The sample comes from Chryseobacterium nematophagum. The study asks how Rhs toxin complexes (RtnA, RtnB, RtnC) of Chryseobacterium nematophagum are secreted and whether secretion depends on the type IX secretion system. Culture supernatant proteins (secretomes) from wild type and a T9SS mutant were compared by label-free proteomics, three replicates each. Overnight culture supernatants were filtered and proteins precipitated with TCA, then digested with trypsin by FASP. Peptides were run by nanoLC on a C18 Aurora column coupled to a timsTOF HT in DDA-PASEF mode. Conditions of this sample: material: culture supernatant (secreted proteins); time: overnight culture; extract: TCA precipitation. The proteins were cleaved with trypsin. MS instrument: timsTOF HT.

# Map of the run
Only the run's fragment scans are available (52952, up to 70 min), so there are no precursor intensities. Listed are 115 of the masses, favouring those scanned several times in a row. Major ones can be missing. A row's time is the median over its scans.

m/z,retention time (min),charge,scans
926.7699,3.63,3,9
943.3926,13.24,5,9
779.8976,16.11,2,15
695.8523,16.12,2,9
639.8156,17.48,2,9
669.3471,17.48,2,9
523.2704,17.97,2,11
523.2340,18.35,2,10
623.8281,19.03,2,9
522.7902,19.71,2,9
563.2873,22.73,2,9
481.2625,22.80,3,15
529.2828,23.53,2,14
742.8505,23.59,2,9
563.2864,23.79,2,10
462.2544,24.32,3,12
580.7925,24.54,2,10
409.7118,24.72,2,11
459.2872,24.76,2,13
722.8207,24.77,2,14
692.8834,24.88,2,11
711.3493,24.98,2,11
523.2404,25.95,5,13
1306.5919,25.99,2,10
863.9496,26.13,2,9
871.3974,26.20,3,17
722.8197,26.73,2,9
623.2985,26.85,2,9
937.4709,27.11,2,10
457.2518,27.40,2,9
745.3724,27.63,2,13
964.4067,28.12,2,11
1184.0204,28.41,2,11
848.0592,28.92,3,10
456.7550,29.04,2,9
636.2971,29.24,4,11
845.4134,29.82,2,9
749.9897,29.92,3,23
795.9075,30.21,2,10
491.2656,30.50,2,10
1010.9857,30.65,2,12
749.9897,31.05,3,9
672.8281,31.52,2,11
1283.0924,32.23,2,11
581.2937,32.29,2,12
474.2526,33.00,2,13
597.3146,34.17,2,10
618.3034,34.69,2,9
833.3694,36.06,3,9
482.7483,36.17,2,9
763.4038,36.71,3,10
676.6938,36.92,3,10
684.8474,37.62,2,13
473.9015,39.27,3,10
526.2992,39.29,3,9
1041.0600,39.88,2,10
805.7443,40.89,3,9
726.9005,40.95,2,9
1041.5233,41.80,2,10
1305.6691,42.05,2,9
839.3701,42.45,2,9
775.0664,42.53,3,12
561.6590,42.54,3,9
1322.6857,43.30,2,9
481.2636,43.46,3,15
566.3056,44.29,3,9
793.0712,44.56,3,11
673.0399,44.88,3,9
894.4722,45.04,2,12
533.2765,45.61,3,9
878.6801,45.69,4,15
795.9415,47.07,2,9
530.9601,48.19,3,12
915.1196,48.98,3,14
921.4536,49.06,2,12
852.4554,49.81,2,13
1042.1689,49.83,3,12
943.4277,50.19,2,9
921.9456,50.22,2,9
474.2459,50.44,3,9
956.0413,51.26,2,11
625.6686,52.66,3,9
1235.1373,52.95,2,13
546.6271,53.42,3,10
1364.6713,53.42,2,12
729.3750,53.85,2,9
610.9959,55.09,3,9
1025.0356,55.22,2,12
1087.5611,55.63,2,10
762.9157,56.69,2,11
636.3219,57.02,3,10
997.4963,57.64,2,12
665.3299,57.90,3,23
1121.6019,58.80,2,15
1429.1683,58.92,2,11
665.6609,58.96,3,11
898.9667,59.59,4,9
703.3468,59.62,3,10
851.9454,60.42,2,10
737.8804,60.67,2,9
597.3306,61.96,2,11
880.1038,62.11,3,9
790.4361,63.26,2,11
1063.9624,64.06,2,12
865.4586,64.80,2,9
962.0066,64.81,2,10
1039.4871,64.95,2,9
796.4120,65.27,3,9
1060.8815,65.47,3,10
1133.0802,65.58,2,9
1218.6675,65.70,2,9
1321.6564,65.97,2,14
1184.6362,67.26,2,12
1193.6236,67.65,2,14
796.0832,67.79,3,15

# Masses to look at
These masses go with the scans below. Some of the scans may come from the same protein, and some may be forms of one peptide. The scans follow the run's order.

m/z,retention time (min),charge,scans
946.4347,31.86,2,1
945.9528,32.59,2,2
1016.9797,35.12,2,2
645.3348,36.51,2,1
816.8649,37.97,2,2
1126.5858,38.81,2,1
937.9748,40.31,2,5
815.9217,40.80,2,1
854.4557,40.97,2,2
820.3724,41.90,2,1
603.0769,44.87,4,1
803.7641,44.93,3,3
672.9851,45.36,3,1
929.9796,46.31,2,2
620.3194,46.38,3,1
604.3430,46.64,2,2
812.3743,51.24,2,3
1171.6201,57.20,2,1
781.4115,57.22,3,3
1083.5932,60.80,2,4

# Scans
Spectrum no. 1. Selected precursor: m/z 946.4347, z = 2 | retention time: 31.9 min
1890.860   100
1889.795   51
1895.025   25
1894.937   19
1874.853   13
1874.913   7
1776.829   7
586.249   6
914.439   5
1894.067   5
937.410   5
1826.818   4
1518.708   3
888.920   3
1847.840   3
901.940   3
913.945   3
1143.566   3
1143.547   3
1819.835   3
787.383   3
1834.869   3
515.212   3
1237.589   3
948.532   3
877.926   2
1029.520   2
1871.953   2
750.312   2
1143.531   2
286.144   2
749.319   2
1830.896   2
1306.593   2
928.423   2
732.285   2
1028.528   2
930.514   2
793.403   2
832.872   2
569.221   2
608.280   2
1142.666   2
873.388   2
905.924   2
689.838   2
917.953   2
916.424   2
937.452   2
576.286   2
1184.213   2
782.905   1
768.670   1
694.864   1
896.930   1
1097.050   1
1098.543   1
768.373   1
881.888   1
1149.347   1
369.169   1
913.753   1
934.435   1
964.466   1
Annotation: -
Sequence: no peptide assigned

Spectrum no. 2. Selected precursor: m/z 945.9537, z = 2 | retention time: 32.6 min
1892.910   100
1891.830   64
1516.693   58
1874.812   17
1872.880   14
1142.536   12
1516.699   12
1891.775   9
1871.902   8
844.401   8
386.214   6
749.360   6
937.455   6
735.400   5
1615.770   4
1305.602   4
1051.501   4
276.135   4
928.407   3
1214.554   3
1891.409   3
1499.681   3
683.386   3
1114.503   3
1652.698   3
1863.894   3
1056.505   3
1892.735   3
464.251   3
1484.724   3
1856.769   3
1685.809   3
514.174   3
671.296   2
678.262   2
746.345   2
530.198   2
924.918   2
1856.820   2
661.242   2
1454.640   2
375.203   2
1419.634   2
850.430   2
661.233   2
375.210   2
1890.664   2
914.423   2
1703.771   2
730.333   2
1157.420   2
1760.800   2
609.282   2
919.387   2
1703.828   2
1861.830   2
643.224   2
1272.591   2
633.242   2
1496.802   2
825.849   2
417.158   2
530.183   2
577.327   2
Annotation:
1142.536 → y10
1305.602 → y11 +Y
1419.634 → y12 +N
1516.693 → y13 +P
276.135 → b3 +GFA
375.203 → b4 +V
749.360 → b7 +PNY
730.333 → y6-H2O
1499.681 → y13-NH3
Sequence: GFAVPNYPAEPKNDDEK, good, 90%
Probably co-isolated: MGGGNNFYNSDGTLTSTR/2 at m/z 946.42, with b5 417.158, y4 464.251, y5 577.327, y7 735.400, y8 850.430, y9 937.455, y10 1051.501, y16 1703.771

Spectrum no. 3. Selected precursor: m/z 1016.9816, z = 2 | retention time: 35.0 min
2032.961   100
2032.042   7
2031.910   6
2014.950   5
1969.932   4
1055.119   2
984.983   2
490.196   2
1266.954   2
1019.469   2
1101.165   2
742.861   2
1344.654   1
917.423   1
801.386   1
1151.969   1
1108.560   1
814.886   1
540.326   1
Annotation:
540.326 → y5
917.423 → y8 +DDM[Oxidation]
1344.654 → y12
984.983 → parent-CH4SO 2+
Sequence: SYAGFYQSVIDDM[Oxidation]KAHGK, tentative, 60%

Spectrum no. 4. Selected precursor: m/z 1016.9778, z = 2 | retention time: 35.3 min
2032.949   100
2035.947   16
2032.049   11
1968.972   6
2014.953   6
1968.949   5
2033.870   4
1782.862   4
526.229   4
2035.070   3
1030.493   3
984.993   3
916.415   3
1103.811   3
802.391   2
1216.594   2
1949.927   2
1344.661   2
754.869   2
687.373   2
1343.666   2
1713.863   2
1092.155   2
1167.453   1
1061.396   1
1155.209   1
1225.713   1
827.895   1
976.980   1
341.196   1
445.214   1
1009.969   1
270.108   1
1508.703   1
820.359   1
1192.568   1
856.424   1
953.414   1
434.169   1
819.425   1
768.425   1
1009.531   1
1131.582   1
Annotation:
341.196 → y3 +HGK
687.373 → y6 +M[Oxidation]KA
802.391 → y7 +D
1030.493 → y9 +ID
1216.594 → y11 +SV
1344.661 → y12 +Q
827.895 → y14 2+ +FY
856.424 → y15 2+ +G
1782.862 → y16 +A
526.229 → b5
2032.949 → parent
Sequence: SYAGFYQSVIDDM[Oxidation]KAHGK, good, 90%

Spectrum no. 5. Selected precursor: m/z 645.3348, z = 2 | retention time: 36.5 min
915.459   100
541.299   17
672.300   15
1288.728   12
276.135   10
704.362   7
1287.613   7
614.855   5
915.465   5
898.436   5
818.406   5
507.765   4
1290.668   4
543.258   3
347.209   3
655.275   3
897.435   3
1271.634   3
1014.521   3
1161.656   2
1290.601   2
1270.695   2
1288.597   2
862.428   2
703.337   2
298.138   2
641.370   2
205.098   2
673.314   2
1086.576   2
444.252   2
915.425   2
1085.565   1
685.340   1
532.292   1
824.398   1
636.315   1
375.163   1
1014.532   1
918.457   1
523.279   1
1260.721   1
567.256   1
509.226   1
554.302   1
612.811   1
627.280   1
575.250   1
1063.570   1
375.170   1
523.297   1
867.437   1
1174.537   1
Relative to scan 2, the neutral mass is about 601.24 Da lighter. Recurring here: scan 2's b3. Shifted by that mass: scan 2's y10 to 541.299 (y5 here), y11 to 704.362 (y6 here), y12 to 818.406 (y7 here), y13 to 915.459 (y8 here).
Annotation:
541.299 → y5
704.362 → y6 +Y
818.406 → y7 +N
915.459 → y8 +P
1014.521 → y9 +V
507.765 → y9 2+
1085.565 → y10 +A
205.098 → b2 +GF
276.135 → b3 +A
898.436 → y8-NH3
298.138 → int(PAE)
375.170 → int(PNY)
543.258 → int(PNYPA)
672.300 → int(PNYPAE)
1086.576 → y10 isotope
Sequence: GFAVPNYPAEPK, firm, 99%

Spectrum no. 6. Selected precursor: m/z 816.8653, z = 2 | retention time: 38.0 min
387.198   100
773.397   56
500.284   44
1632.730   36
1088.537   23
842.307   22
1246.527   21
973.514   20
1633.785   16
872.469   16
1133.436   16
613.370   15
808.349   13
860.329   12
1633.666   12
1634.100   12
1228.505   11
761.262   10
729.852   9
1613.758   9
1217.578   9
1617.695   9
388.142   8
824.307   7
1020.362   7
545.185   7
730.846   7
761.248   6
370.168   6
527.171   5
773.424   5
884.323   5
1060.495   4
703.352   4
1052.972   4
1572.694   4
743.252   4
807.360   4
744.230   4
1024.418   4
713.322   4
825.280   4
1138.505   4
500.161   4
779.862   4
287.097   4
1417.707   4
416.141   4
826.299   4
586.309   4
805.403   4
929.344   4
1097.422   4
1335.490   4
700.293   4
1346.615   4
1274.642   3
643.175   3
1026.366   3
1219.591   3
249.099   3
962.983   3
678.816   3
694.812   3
Annotation:
387.198 → y3 +PDR
500.284 → y4 +I
613.370 → y5 +I
773.397 → y6 +C[Carbamidomethyl]
872.469 → y7 +V
973.514 → y8 +T
1088.537 → y9 +D
1217.578 → y10 +E
1346.615 → y11 +E
730.846 → y12 2+ +N
287.097 → b3 +DGN
416.141 → b4 +E
545.185 → b5 +E
761.262 → b7 +DT
860.329 → b8 +V
1020.362 → b9 +C[Carbamidomethyl]
1133.436 → b10 +I
1246.527 → b11 +I
370.168 → y3-NH3
527.171 → b5-H2O
643.175 → b6-NH3
743.252 → b7-H2O
744.230 → b7-NH3
842.307 → b8-H2O
1228.505 → b11-H2O
808.349 → parent-NH3 2+
Sequence: DGNEEDTVC[Carbamidomethyl]IIPDR, firm, 99%

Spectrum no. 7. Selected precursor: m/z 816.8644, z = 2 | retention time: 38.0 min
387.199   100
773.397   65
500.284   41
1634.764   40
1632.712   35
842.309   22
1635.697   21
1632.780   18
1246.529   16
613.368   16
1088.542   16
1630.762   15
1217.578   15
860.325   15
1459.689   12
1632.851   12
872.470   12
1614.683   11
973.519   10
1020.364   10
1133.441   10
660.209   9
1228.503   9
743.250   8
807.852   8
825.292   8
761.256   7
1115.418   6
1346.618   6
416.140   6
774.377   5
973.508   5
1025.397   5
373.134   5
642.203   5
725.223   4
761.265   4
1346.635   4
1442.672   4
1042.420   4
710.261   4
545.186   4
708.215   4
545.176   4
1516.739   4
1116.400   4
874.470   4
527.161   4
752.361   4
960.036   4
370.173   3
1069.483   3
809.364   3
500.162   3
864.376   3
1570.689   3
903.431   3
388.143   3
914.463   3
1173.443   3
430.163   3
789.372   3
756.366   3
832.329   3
The same precursor as scan 6 and at about the same time. Shared peaks include scan 6's y4, y5, y6, y7, y8, y9, y10 and y11.
Annotation:
387.199 → y3 +PDR
500.284 → y4 +I
613.368 → y5 +I
773.397 → y6 +C[Carbamidomethyl]
872.470 → y7 +V
973.508 → y8 +T
1088.542 → y9 +D
1217.578 → y10 +E
1346.618 → y11 +E
416.140 → b4
545.186 → b5 +E
660.209 → b6 +D
761.256 → b7 +T
860.325 → b8 +V
1020.364 → b9 +C[Carbamidomethyl]
1133.441 → b10 +I
1246.529 → b11 +I
370.173 → y3-NH3
756.366 → y6-NH3
1442.672 → y12-H2O
642.203 → b6-H2O
743.250 → b7-H2O
842.309 → b8-H2O
1115.418 → b10-H2O
1116.400 → b10-NH3
1228.503 → b11-H2O
388.143 → a4
832.329 → a8
807.852 → parent-H2O 2+
1632.712 → parent
373.134 → int(NEE)
Sequence: DGNEEDTVC[Carbamidomethyl]IIPDR, firm, 99%

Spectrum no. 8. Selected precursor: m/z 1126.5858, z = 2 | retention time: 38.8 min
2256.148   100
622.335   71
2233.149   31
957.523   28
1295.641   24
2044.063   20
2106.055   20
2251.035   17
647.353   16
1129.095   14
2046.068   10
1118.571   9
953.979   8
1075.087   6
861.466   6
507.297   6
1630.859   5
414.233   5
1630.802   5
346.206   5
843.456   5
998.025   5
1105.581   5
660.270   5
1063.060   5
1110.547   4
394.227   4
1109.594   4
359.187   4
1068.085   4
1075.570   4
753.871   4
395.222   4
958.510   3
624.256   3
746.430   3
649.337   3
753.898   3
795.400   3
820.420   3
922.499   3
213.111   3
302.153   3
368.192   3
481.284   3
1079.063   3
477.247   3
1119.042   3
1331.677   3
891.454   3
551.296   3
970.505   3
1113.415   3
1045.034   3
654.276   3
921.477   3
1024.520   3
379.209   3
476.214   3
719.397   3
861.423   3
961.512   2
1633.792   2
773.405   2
Annotation:
346.206 → y3 +AQK
477.247 → y4 +M
647.353 → y6 +GL
746.430 → y7 +V
957.523 → y9 +PN
1331.677 → y13
1630.802 → y16 +PTT
2044.063 → y20
394.227 → b4
507.297 → b5 +L
622.335 → b6 +D
719.397 → b7 +P
820.420 → b8 +T
921.477 → b9 +T
1295.641 → b13
753.871 → b15 2+ +PN
953.979 → b19 2+
2106.055 → b21 +AQ
843.456 → y8-NH3
1045.034 → b21-NH3 2+
302.153 → int(GLM)
368.192 → int(PNVG)
414.233 → int(GKLD)
Sequence: AHGKLDPTTMGSVPNVGLMAQK, firm, 99%

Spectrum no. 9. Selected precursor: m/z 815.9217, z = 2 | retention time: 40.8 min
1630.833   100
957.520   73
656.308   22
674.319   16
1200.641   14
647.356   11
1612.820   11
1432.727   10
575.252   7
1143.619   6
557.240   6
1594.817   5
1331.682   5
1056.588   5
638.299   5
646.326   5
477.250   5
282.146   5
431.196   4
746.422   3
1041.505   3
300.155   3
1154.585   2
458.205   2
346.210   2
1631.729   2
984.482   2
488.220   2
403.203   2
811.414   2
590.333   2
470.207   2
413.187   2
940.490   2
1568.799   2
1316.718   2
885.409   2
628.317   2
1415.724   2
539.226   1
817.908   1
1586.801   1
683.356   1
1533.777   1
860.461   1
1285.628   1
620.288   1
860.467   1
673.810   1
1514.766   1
Relative to scan 8, the neutral mass is about 621.33 Da lighter. Recurring here: that scan's y3, y4, y6, y7, y9 and y13. Shifted by that mass: scan 8's b9 to 300.155 (b3 here), b13 to 674.319 (b7 here).
Annotation:
346.210 → y3 +AQK
477.250 → y4 +M
590.333 → y5 +L
647.356 → y6 +G
746.422 → y7 +V
860.467 → y8 +N
957.520 → y9 +P
1056.588 → y10 +V
1143.619 → y11 +S
1200.641 → y12 +G
1331.682 → y13 +M
1432.727 → y14 +T
1533.777 → y15 +T
300.155 → b3 +PTT
431.196 → b4 +M
488.220 → b5 +G
575.252 → b6 +S
674.319 → b7 +V
885.409 → b9 +PN
984.482 → b10 +V
1041.505 → b11 +G
1154.585 → b12 +L
1285.628 → b13 +M
940.490 → y9-NH3
282.146 → b3-H2O
413.187 → b4-H2O
470.207 → b5-H2O
557.240 → b6-H2O
656.308 → b7-H2O
403.203 → a4
646.326 → a7
1630.833 → parent
Sequence: PTTMGSVPNVGLMAQK, firm, 99%

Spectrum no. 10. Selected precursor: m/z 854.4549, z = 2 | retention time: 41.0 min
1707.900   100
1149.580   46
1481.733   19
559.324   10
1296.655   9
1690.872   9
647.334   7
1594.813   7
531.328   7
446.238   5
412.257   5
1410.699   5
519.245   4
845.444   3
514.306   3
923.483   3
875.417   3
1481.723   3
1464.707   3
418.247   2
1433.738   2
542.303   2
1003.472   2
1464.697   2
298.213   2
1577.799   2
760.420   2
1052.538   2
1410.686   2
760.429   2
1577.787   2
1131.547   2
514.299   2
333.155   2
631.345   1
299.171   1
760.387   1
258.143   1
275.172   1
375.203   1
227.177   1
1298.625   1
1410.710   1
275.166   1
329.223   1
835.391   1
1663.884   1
Annotation:
275.172 → y2 +QK
519.245 → y4 +ED
647.334 → y5 +K
760.420 → y6 +L
923.483 → y7 +Y
1052.538 → y8 +E
1149.580 → y9 +P
1296.655 → y10 +F
1410.686 → y11 +N
1481.723 → y12 +A
1594.813 → y13 +L
227.177 → b2 +IL
298.213 → b3 +A
412.257 → b4 +N
559.324 → b5 +F
1433.738 → b12
258.143 → y2-NH3
1464.697 → y12-NH3
1577.787 → y13-NH3
542.303 → b5-NH3
531.328 → a5
845.444 → parent-H2O 2+
1707.900 → parent
299.171 → int(LAN)
333.155 → int(ANF)
446.238 → int(LANF)
631.345 → int(PEYLK)
760.387 → int(PEYLKE)
Sequence: ILANFPEYLKEDQK, firm, 99%

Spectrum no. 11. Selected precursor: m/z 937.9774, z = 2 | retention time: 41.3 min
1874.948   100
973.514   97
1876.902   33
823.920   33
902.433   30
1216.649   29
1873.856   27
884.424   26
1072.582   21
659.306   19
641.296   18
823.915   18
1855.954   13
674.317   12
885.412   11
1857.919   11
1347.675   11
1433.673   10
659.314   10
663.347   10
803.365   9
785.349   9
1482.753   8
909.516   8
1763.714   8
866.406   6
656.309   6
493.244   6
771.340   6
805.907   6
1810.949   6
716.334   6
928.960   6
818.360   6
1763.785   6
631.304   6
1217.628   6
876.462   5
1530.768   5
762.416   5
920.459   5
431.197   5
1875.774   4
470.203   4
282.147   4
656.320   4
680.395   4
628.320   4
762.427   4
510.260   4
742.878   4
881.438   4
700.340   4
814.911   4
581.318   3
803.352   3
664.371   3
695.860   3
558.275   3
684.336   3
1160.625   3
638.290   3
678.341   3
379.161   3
Annotation:
493.244 → y4
663.347 → y6 +GL
762.416 → y7 +V
876.462 → y8 +N
973.514 → y9 +P
1072.582 → y10 +V
1216.649 → y12 +GS
1347.675 → y13 +M
823.915 → y16 2+ +PTT
881.438 → y17 2+ +D
659.306 → b6
716.334 → b7 +G
803.365 → b8 +S
902.433 → b9 +V
909.516 → y9-CH4SO
814.911 → y16-H2O 2+
510.260 → b5-H2O
641.296 → b6-H2O
785.349 → b8-H2O
884.424 → b9-H2O
928.960 → parent-H2O 2+
1874.948 → parent
431.197 → int(PTTM)
Sequence: LDPTTMGSVPNVGLM[Oxidation]AQK, firm, 99%

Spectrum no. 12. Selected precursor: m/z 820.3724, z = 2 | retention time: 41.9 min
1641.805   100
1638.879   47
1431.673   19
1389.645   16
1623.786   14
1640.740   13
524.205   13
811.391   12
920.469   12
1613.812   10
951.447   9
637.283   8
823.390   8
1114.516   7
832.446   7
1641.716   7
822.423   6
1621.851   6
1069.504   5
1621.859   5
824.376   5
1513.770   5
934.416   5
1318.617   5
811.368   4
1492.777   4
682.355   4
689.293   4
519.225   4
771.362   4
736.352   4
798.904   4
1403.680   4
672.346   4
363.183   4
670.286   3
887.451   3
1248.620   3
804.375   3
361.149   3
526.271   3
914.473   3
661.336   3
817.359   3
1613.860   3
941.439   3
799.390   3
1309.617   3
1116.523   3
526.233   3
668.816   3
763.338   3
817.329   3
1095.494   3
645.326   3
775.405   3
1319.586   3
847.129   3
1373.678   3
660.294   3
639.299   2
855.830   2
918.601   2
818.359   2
Relative to scan 4, the neutral mass is about 393.21 Da lighter. Shared peaks include scan 4's b5. Shifted by that mass: that scan's y9 to 637.283 (y5 here), y11 to 823.390 (y7 here), y12 to 951.447 (y8 here), y16 to 1389.645 (y12 here).
Annotation:
524.205 → y4
637.283 → y5 +I
736.352 → y6 +V
823.390 → y7 +S
951.447 → y8 +Q
1114.516 → y9 +Y
1318.617 → y11 +GF
1389.645 → y12 +A
526.233 → b5
689.293 → b6 +Y
817.359 → b7 +Q
1116.523 → b10 +SVI
887.451 → y8-CH4SO
934.416 → y8-NH3
361.149 → b4-H2O
811.368 → parent-H2O 2+
818.359 → b7 isotope
Sequence: SYAGFYQSVIDDM[Oxidation]K, firm, 99%

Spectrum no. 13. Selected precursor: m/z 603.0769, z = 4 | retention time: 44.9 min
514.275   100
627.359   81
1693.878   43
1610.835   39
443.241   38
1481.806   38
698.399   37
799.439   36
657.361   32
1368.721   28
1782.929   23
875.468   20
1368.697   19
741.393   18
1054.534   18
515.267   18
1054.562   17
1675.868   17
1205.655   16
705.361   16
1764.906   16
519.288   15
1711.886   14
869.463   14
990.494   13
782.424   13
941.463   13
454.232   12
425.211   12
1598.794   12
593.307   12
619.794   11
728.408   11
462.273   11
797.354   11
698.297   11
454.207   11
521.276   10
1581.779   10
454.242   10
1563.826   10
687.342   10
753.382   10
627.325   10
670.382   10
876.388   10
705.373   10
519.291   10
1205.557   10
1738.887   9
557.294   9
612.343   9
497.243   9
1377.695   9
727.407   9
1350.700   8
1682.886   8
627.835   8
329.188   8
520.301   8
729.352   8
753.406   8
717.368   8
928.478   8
Annotation:
329.188 → y3 +GPR
443.241 → y4 +N
514.275 → y5 +A
627.359 → y6 +L
698.399 → y7 +A
799.439 → y8 +T
928.478 → y9 +E
612.343 → b6
741.393 → b7 +E
941.463 → b9 +AE
1054.562 → b10 +I
1368.721 → b13 +KAD
1481.806 → b14 +I
1610.835 → b15 +E
1711.886 → b16 +T
1782.929 → b17 +A
497.243 → y5-NH3
782.424 → y8-NH3
990.494 → y19-NH3 2+
1350.700 → b13-H2O
1693.878 → b16-H2O
1764.906 → b17-H2O
Sequence: IKGNAQEAEIKADIETALANGPR, firm, 99%

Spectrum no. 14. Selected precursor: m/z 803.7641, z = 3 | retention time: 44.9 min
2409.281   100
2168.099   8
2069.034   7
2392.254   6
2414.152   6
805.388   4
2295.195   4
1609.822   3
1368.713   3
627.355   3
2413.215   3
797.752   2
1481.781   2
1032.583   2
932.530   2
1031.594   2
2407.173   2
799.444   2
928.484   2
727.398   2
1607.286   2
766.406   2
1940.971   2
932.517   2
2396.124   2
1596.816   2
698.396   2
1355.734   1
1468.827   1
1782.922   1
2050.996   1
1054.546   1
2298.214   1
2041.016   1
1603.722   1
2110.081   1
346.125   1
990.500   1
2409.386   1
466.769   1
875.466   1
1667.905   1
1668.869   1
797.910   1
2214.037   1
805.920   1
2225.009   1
The same neutral mass as scan 13, at another charge and at about the same time. The peaks in common include that scan's b10, b13, b14, b17, y6, y7, y8 and y9.
Annotation:
627.355 → y6
698.396 → y7 +A
799.444 → y8 +T
928.484 → y9 +E
1355.734 → y13
1468.827 → y14 +I
1668.869 → y16 +AE
2168.099 → y21
1054.546 → b10
1368.713 → b13 +KAD
1481.781 → b14 +I
805.920 → b15 2+ +E
1782.922 → b17 +TA
990.500 → y19-NH3 2+
797.752 → parent-H2O 3+
2409.281 → parent
Sequence: IKGNAQEAEIKADIETALANGPR, good, 90%

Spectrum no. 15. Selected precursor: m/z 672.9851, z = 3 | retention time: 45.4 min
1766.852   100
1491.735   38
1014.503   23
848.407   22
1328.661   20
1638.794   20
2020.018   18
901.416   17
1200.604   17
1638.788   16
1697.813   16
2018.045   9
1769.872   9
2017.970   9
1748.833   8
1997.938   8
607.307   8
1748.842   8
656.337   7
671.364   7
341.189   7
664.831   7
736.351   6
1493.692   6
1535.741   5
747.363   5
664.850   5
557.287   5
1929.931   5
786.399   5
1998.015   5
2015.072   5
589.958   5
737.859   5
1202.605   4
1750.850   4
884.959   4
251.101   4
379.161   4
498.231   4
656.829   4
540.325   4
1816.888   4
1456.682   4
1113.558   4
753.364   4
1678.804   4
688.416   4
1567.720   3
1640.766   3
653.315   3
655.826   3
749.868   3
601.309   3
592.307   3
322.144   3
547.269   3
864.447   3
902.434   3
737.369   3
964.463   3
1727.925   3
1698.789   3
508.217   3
Against scan 4, the neutral mass is about 16.01 Da lighter. Shared peaks include that scan's y3. Shifted by that mass: scan 4's y6 to 671.364, y7 to 786.399, y9 to 1014.503, y11 to 1200.604, y12 to 1328.661.
Annotation:
341.189 → y3 +HGK
540.325 → y5 +KA
671.364 → y6 +M
786.399 → y7 +D
901.416 → y8 +D
1014.503 → y9 +I
1113.558 → y10 +V
557.287 → y10 2+
1200.604 → y11 +S
1328.661 → y12 +Q
664.831 → y12 2+
1491.735 → y13 +Y
1638.794 → y14 +F
848.407 → y15 2+ +G
1766.852 → y16 +A
1929.931 → y17 +Y
251.101 → b2 +SY
322.144 → b3 +A
379.161 → b4 +G
655.826 → y12-H2O 2+
737.369 → y13-H2O 2+
737.859 → y13-NH3 2+
1678.804 → y15-NH3
1748.842 → y16-H2O
508.217 → b5-H2O
Sequence: SYAGFYQSVIDDMKAHGK, firm, 99%

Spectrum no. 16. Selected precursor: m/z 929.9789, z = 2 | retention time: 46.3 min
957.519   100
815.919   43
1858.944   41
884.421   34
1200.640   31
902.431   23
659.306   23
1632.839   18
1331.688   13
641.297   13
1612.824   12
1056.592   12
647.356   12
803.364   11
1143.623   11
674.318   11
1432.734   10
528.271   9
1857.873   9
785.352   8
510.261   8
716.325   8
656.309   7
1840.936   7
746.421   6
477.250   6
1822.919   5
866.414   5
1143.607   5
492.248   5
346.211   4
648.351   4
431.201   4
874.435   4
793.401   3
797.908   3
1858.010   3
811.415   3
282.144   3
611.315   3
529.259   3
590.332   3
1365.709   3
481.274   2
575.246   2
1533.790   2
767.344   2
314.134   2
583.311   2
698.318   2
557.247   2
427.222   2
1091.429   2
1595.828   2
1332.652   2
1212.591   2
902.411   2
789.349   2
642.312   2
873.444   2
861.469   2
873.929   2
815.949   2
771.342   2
Relative to scan 11, this peptide measures about 16.00 Da lighter. Shared peaks include that scan's b6, b7, b8 and b9. Shifted by that mass: that scan's y4 to 477.250, y6 to 647.356, y7 to 746.421, y9 to 957.519, y10 to 1056.592.
Annotation:
346.211 → y3 +AQK
477.250 → y4 +M
590.332 → y5 +L
647.356 → y6 +G
746.421 → y7 +V
957.519 → y9 +PN
1056.592 → y10 +V
1143.623 → y11 +S
1200.640 → y12 +G
1331.688 → y13 +M
1432.734 → y14 +T
1533.790 → y15 +T
815.919 → y16 2+ +P
873.444 → y17 2+ +D
427.222 → b4
528.271 → b5 +T
659.306 → b6 +M
716.325 → b7 +G
803.364 → b8 +S
902.431 → b9 +V
1212.591 → b12 +PNV
1612.824 → y16-H2O
510.261 → b5-H2O
641.297 → b6-H2O
698.318 → b7-H2O
785.352 → b8-H2O
884.421 → b9-H2O
874.435 → a9
1858.944 → parent
314.134 → int(DPT)
481.274 → int(PNVGL)
Sequence: LDPTTMGSVPNVGLMAQK, firm, 99%

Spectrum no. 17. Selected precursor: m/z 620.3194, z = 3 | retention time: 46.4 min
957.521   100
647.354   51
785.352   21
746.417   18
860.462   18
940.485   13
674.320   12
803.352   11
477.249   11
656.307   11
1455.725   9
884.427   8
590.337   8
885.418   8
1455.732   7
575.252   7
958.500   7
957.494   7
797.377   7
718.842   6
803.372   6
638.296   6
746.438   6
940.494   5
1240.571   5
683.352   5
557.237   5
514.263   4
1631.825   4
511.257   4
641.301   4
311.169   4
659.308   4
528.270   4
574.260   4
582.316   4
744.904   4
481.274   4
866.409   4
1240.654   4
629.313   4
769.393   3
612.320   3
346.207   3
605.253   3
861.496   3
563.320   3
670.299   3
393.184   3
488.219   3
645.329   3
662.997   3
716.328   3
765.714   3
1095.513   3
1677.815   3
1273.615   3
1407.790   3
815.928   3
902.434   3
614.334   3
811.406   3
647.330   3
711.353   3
Same neutral mass as scan 16, at another charge and at about the same time. Recurring here: scan 16's b9, y3, y4, y5, y6, y7, y9 and y16 2+.
Annotation:
346.207 → y3 +AQK
477.249 → y4 +M
590.337 → y5 +L
647.354 → y6 +G
746.417 → y7 +V
860.462 → y8 +N
957.521 → y9 +P
815.928 → y16 2+
528.270 → b5
659.308 → b6 +M
716.328 → b7 +G
803.352 → b8 +S
902.434 → b9 +V
940.494 → y9-NH3
641.301 → b6-H2O
785.352 → b8-H2O
884.427 → b9-H2O
1095.513 → b11-H2O
311.169 → int(VPN)
481.274 → int(PNVGL)
488.219 → int(PTTMG)
575.252 → int(PTTMGS)
612.320 → int(PNVGLM)
Sequence: LDPTTMGSVPNVGLMAQK, firm, 99%

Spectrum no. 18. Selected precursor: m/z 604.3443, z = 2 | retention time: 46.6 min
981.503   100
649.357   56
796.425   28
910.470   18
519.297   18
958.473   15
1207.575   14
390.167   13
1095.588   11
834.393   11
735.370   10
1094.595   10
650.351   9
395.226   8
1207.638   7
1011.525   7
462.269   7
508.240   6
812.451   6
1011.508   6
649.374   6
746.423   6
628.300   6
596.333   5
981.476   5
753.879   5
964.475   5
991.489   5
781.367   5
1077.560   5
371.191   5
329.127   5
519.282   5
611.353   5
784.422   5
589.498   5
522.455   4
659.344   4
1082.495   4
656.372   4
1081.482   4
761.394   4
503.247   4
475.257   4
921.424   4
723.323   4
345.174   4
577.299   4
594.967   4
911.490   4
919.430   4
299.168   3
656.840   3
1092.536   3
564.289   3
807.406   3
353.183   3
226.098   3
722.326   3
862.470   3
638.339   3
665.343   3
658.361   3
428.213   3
Relative to scan 10, this peptide measures about 500.22 Da lighter. Moved by the same mass: scan 10's y9 to 649.357 (y5 here), y10 to 796.425 (y6 here), y11 to 910.470 (y7 here), y12 to 981.503 (y8 here), y13 to 1094.595 (y9 here).
Annotation:
649.357 → y5
796.425 → y6 +F
910.470 → y7 +N
981.503 → y8 +A
1094.595 → y9 +L
656.372 → b6
964.475 → y8-NH3
1077.560 → y9-NH3
395.226 → b4-NH3
390.167 → int(PEY)
503.247 → int(PEYL)
Sequence: ILANFPEYLK, firm, 99%

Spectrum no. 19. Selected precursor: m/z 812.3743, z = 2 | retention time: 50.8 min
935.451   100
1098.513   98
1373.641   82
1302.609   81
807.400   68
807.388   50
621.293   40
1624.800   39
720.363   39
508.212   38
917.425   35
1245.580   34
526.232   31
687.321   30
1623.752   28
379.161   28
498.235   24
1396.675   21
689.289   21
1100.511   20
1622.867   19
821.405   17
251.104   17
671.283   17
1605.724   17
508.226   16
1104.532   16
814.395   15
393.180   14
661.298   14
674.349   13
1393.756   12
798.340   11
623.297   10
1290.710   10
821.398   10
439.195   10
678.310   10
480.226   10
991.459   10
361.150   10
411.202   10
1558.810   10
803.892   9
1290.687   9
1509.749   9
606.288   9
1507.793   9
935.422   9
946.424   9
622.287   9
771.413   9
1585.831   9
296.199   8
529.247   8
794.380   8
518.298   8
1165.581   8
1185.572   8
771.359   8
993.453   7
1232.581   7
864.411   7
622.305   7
Relative to scan 12, the neutral mass is about 16.00 Da lighter. The peaks in common include scan 12's b5 and b6. Shifted by that mass: that scan's y4 to 508.212, y5 to 621.293, y6 to 720.363, y7 to 807.388, y8 to 935.451.
Annotation:
393.180 → y3 +DMK
508.212 → y4 +D
621.293 → y5 +I
720.363 → y6 +V
807.388 → y7 +S
935.451 → y8 +Q
1098.513 → y9 +Y
1245.580 → y10 +F
623.297 → y10 2+
1302.609 → y11 +G
1373.641 → y12 +A
687.321 → y12 2+
251.104 → b2 +SY
379.161 → b4 +AG
526.232 → b5 +F
689.289 → b6 +Y
917.425 → y8-H2O
678.310 → y12-H2O 2+
361.150 → b4-H2O
508.226 → b5-H2O
671.283 → b6-H2O
498.235 → a5
661.298 → a6
439.195 → int(FYQ)
Sequence: SYAGFYQSVIDDMK, firm, 99%

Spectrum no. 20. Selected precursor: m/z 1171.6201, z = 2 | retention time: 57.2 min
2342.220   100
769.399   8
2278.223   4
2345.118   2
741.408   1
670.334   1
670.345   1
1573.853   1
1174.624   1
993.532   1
Annotation:
1573.853 → y15
670.334 → b6
769.399 → b7 +V
741.408 → a7
2342.220 → parent
Sequence: GITNFHVPSDIIVDASM[Oxidation]AALVR, tentative, 60%

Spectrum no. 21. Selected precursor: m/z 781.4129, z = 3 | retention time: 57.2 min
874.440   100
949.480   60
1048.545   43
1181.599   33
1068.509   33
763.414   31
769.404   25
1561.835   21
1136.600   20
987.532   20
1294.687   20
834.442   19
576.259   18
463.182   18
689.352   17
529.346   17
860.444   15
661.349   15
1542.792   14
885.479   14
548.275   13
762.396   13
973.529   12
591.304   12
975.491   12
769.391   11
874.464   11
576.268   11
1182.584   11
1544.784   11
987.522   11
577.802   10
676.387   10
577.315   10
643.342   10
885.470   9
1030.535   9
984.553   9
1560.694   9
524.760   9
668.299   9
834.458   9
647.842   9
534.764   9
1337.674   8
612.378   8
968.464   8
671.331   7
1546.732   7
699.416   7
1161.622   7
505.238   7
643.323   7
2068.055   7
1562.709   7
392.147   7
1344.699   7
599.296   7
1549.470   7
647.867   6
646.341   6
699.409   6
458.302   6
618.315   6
Annotation:
458.302 → y4
529.346 → y5 +A
676.387 → y6 +M[Oxidation]
763.414 → y7 +S
834.442 → y8 +A
949.480 → y9 +D
1048.545 → y10 +V
1161.622 → y11 +I
769.404 → b7
1068.509 → b10 +PSD
534.764 → b10 2+
1181.599 → b11 +I
591.304 → b11 2+
1294.687 → b12 +I
647.842 → b12 2+
699.416 → y7-CH4SO
885.479 → y9-CH4SO
984.553 → y10-CH4SO
1030.535 → y10-H2O
Sequence: GITNFHVPSDIIVDASM[Oxidation]AALVR, good, 90%
Probably co-isolated: AFEDLLPDSITWR/2 at m/z 781.91, with b4 463.182, b5 576.268, b6 689.352, y7 874.440, y8 987.532

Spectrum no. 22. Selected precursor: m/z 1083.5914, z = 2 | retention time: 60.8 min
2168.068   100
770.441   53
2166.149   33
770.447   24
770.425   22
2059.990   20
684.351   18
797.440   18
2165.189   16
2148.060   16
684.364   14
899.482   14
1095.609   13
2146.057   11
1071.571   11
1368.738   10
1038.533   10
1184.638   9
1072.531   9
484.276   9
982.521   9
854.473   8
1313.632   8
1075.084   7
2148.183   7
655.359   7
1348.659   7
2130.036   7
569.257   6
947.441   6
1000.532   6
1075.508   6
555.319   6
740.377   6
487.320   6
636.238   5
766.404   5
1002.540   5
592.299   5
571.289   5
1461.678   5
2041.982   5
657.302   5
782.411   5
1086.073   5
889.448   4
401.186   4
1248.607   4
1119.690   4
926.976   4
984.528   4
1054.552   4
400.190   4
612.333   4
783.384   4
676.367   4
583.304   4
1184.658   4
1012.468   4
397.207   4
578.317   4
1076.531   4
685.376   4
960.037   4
Annotation:
487.320 → y4
770.441 → y7 +PDA
899.482 → y8 +Q[Deamidated]
1000.532 → y9 +T
1071.571 → y10 +A
1184.658 → y11 +L
685.376 → y13 2+ +GQ
484.276 → b5
555.319 → b6 +A
684.351 → b7 +E
797.440 → b8 +L
854.473 → b9 +G
982.521 → b10 +Q
1095.609 → b11 +L
1054.552 → y10-NH3
676.367 → y13-H2O 2+
1075.084 → parent-NH3 2+
Sequence: IADALAELGQLATQ[Deamidated]PDANIIK, firm, 99%

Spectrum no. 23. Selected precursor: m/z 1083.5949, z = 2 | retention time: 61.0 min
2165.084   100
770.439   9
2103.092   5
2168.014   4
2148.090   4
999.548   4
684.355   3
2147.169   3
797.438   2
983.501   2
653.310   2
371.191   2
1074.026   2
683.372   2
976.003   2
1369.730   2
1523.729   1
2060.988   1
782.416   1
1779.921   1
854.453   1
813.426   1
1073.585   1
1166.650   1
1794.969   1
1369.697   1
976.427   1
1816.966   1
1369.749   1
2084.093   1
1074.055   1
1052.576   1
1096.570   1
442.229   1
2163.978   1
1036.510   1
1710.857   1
Same precursor as scan 22 and at about the same time. A modification may sit on another residue here, which would move the fragments between the two sites. Shared peaks include scan 22's b7, b8 and y7.
Annotation:
770.439 → y7
999.548 → y9 +TQ
1369.730 → y13
371.191 → b4
684.355 → b7 +LAE
797.438 → b8 +L
854.453 → b9 +G
983.501 → b10 +Q[Deamidated]
1052.576 → y10-H2O
Sequence: IADALAELGQ[Deamidated]LATQPDANIIK, good, 85%

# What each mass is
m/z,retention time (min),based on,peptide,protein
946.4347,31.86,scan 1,unknown,-
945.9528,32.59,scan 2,GFAVPNYPAEPKNDDEK,Isocitrate dehydrogenase [NADP] (A0A3M7LB53)
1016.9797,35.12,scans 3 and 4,SYAGFYQSVIDDM[Oxidation]KAHGK,Isocitrate dehydrogenase [NADP] (A0A3M7LB53)
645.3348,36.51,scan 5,GFAVPNYPAEPK,Isocitrate dehydrogenase [NADP] (A0A3M7LB53)
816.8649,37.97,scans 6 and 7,DGNEEDTVC[Carbamidomethyl]IIPDR,Isocitrate dehydrogenase [NADP] (A0A3M7LB53)
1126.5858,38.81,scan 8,AHGKLDPTTMGSVPNVGLMAQK,Isocitrate dehydrogenase [NADP] (A0A3M7LB53)
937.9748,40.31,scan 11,LDPTTMGSVPNVGLM[Oxidation]AQK,Isocitrate dehydrogenase [NADP] (A0A3M7LB53)
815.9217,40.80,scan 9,PTTMGSVPNVGLMAQK,Isocitrate dehydrogenase [NADP] (A0A3M7LB53)
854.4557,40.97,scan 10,ILANFPEYLKEDQK,Isocitrate dehydrogenase [NADP] (A0A3M7LB53)
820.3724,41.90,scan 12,SYAGFYQSVIDDM[Oxidation]K,Isocitrate dehydrogenase [NADP] (A0A3M7LB53)
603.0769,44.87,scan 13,IKGNAQEAEIKADIETALANGPR,Isocitrate dehydrogenase [NADP] (A0A3M7LB53)
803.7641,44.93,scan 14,IKGNAQEAEIKADIETALANGPR,Isocitrate dehydrogenase [NADP] (A0A3M7LB53)
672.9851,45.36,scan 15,SYAGFYQSVIDDMKAHGK,Isocitrate dehydrogenase [NADP] (A0A3M7LB53)
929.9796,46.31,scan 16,LDPTTMGSVPNVGLMAQK,Isocitrate dehydrogenase [NADP] (A0A3M7LB53)
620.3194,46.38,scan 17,LDPTTMGSVPNVGLMAQK,Isocitrate dehydrogenase [NADP] (A0A3M7LB53)
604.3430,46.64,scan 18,ILANFPEYLK,Isocitrate dehydrogenase [NADP] (A0A3M7LB53)
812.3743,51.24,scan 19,SYAGFYQSVIDDMK,Isocitrate dehydrogenase [NADP] (A0A3M7LB53)
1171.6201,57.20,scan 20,GITNFHVPSDIIVDASM[Oxidation]AALVR (uncertain),"Isocitrate dehydrogenase [NADP] (A0A3M7LB53), if the peptide is right"
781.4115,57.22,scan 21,GITNFHVPSDIIVDASM[Oxidation]AALVR,Isocitrate dehydrogenase [NADP] (A0A3M7LB53)
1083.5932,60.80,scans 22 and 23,IADALAELGQLATQ[Deamidated]PDANIIK,Isocitrate dehydrogenase [NADP] (A0A3M7LB53)

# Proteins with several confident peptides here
- Scans 2, 4, 5, 6, 7, 8, 9, 10, 11, 12, 13, 14, 15, 16, 17, 18, 19, 21, 22 and 23: 13 peptides of Isocitrate dehydrogenase [NADP] (D1632_09180, A0A3M7LB53). These scans cover residues 49-83, 105-121, 305-327, 336-357 and 366-415 of its 739 residues. Scans 3 and 20 may belong here too.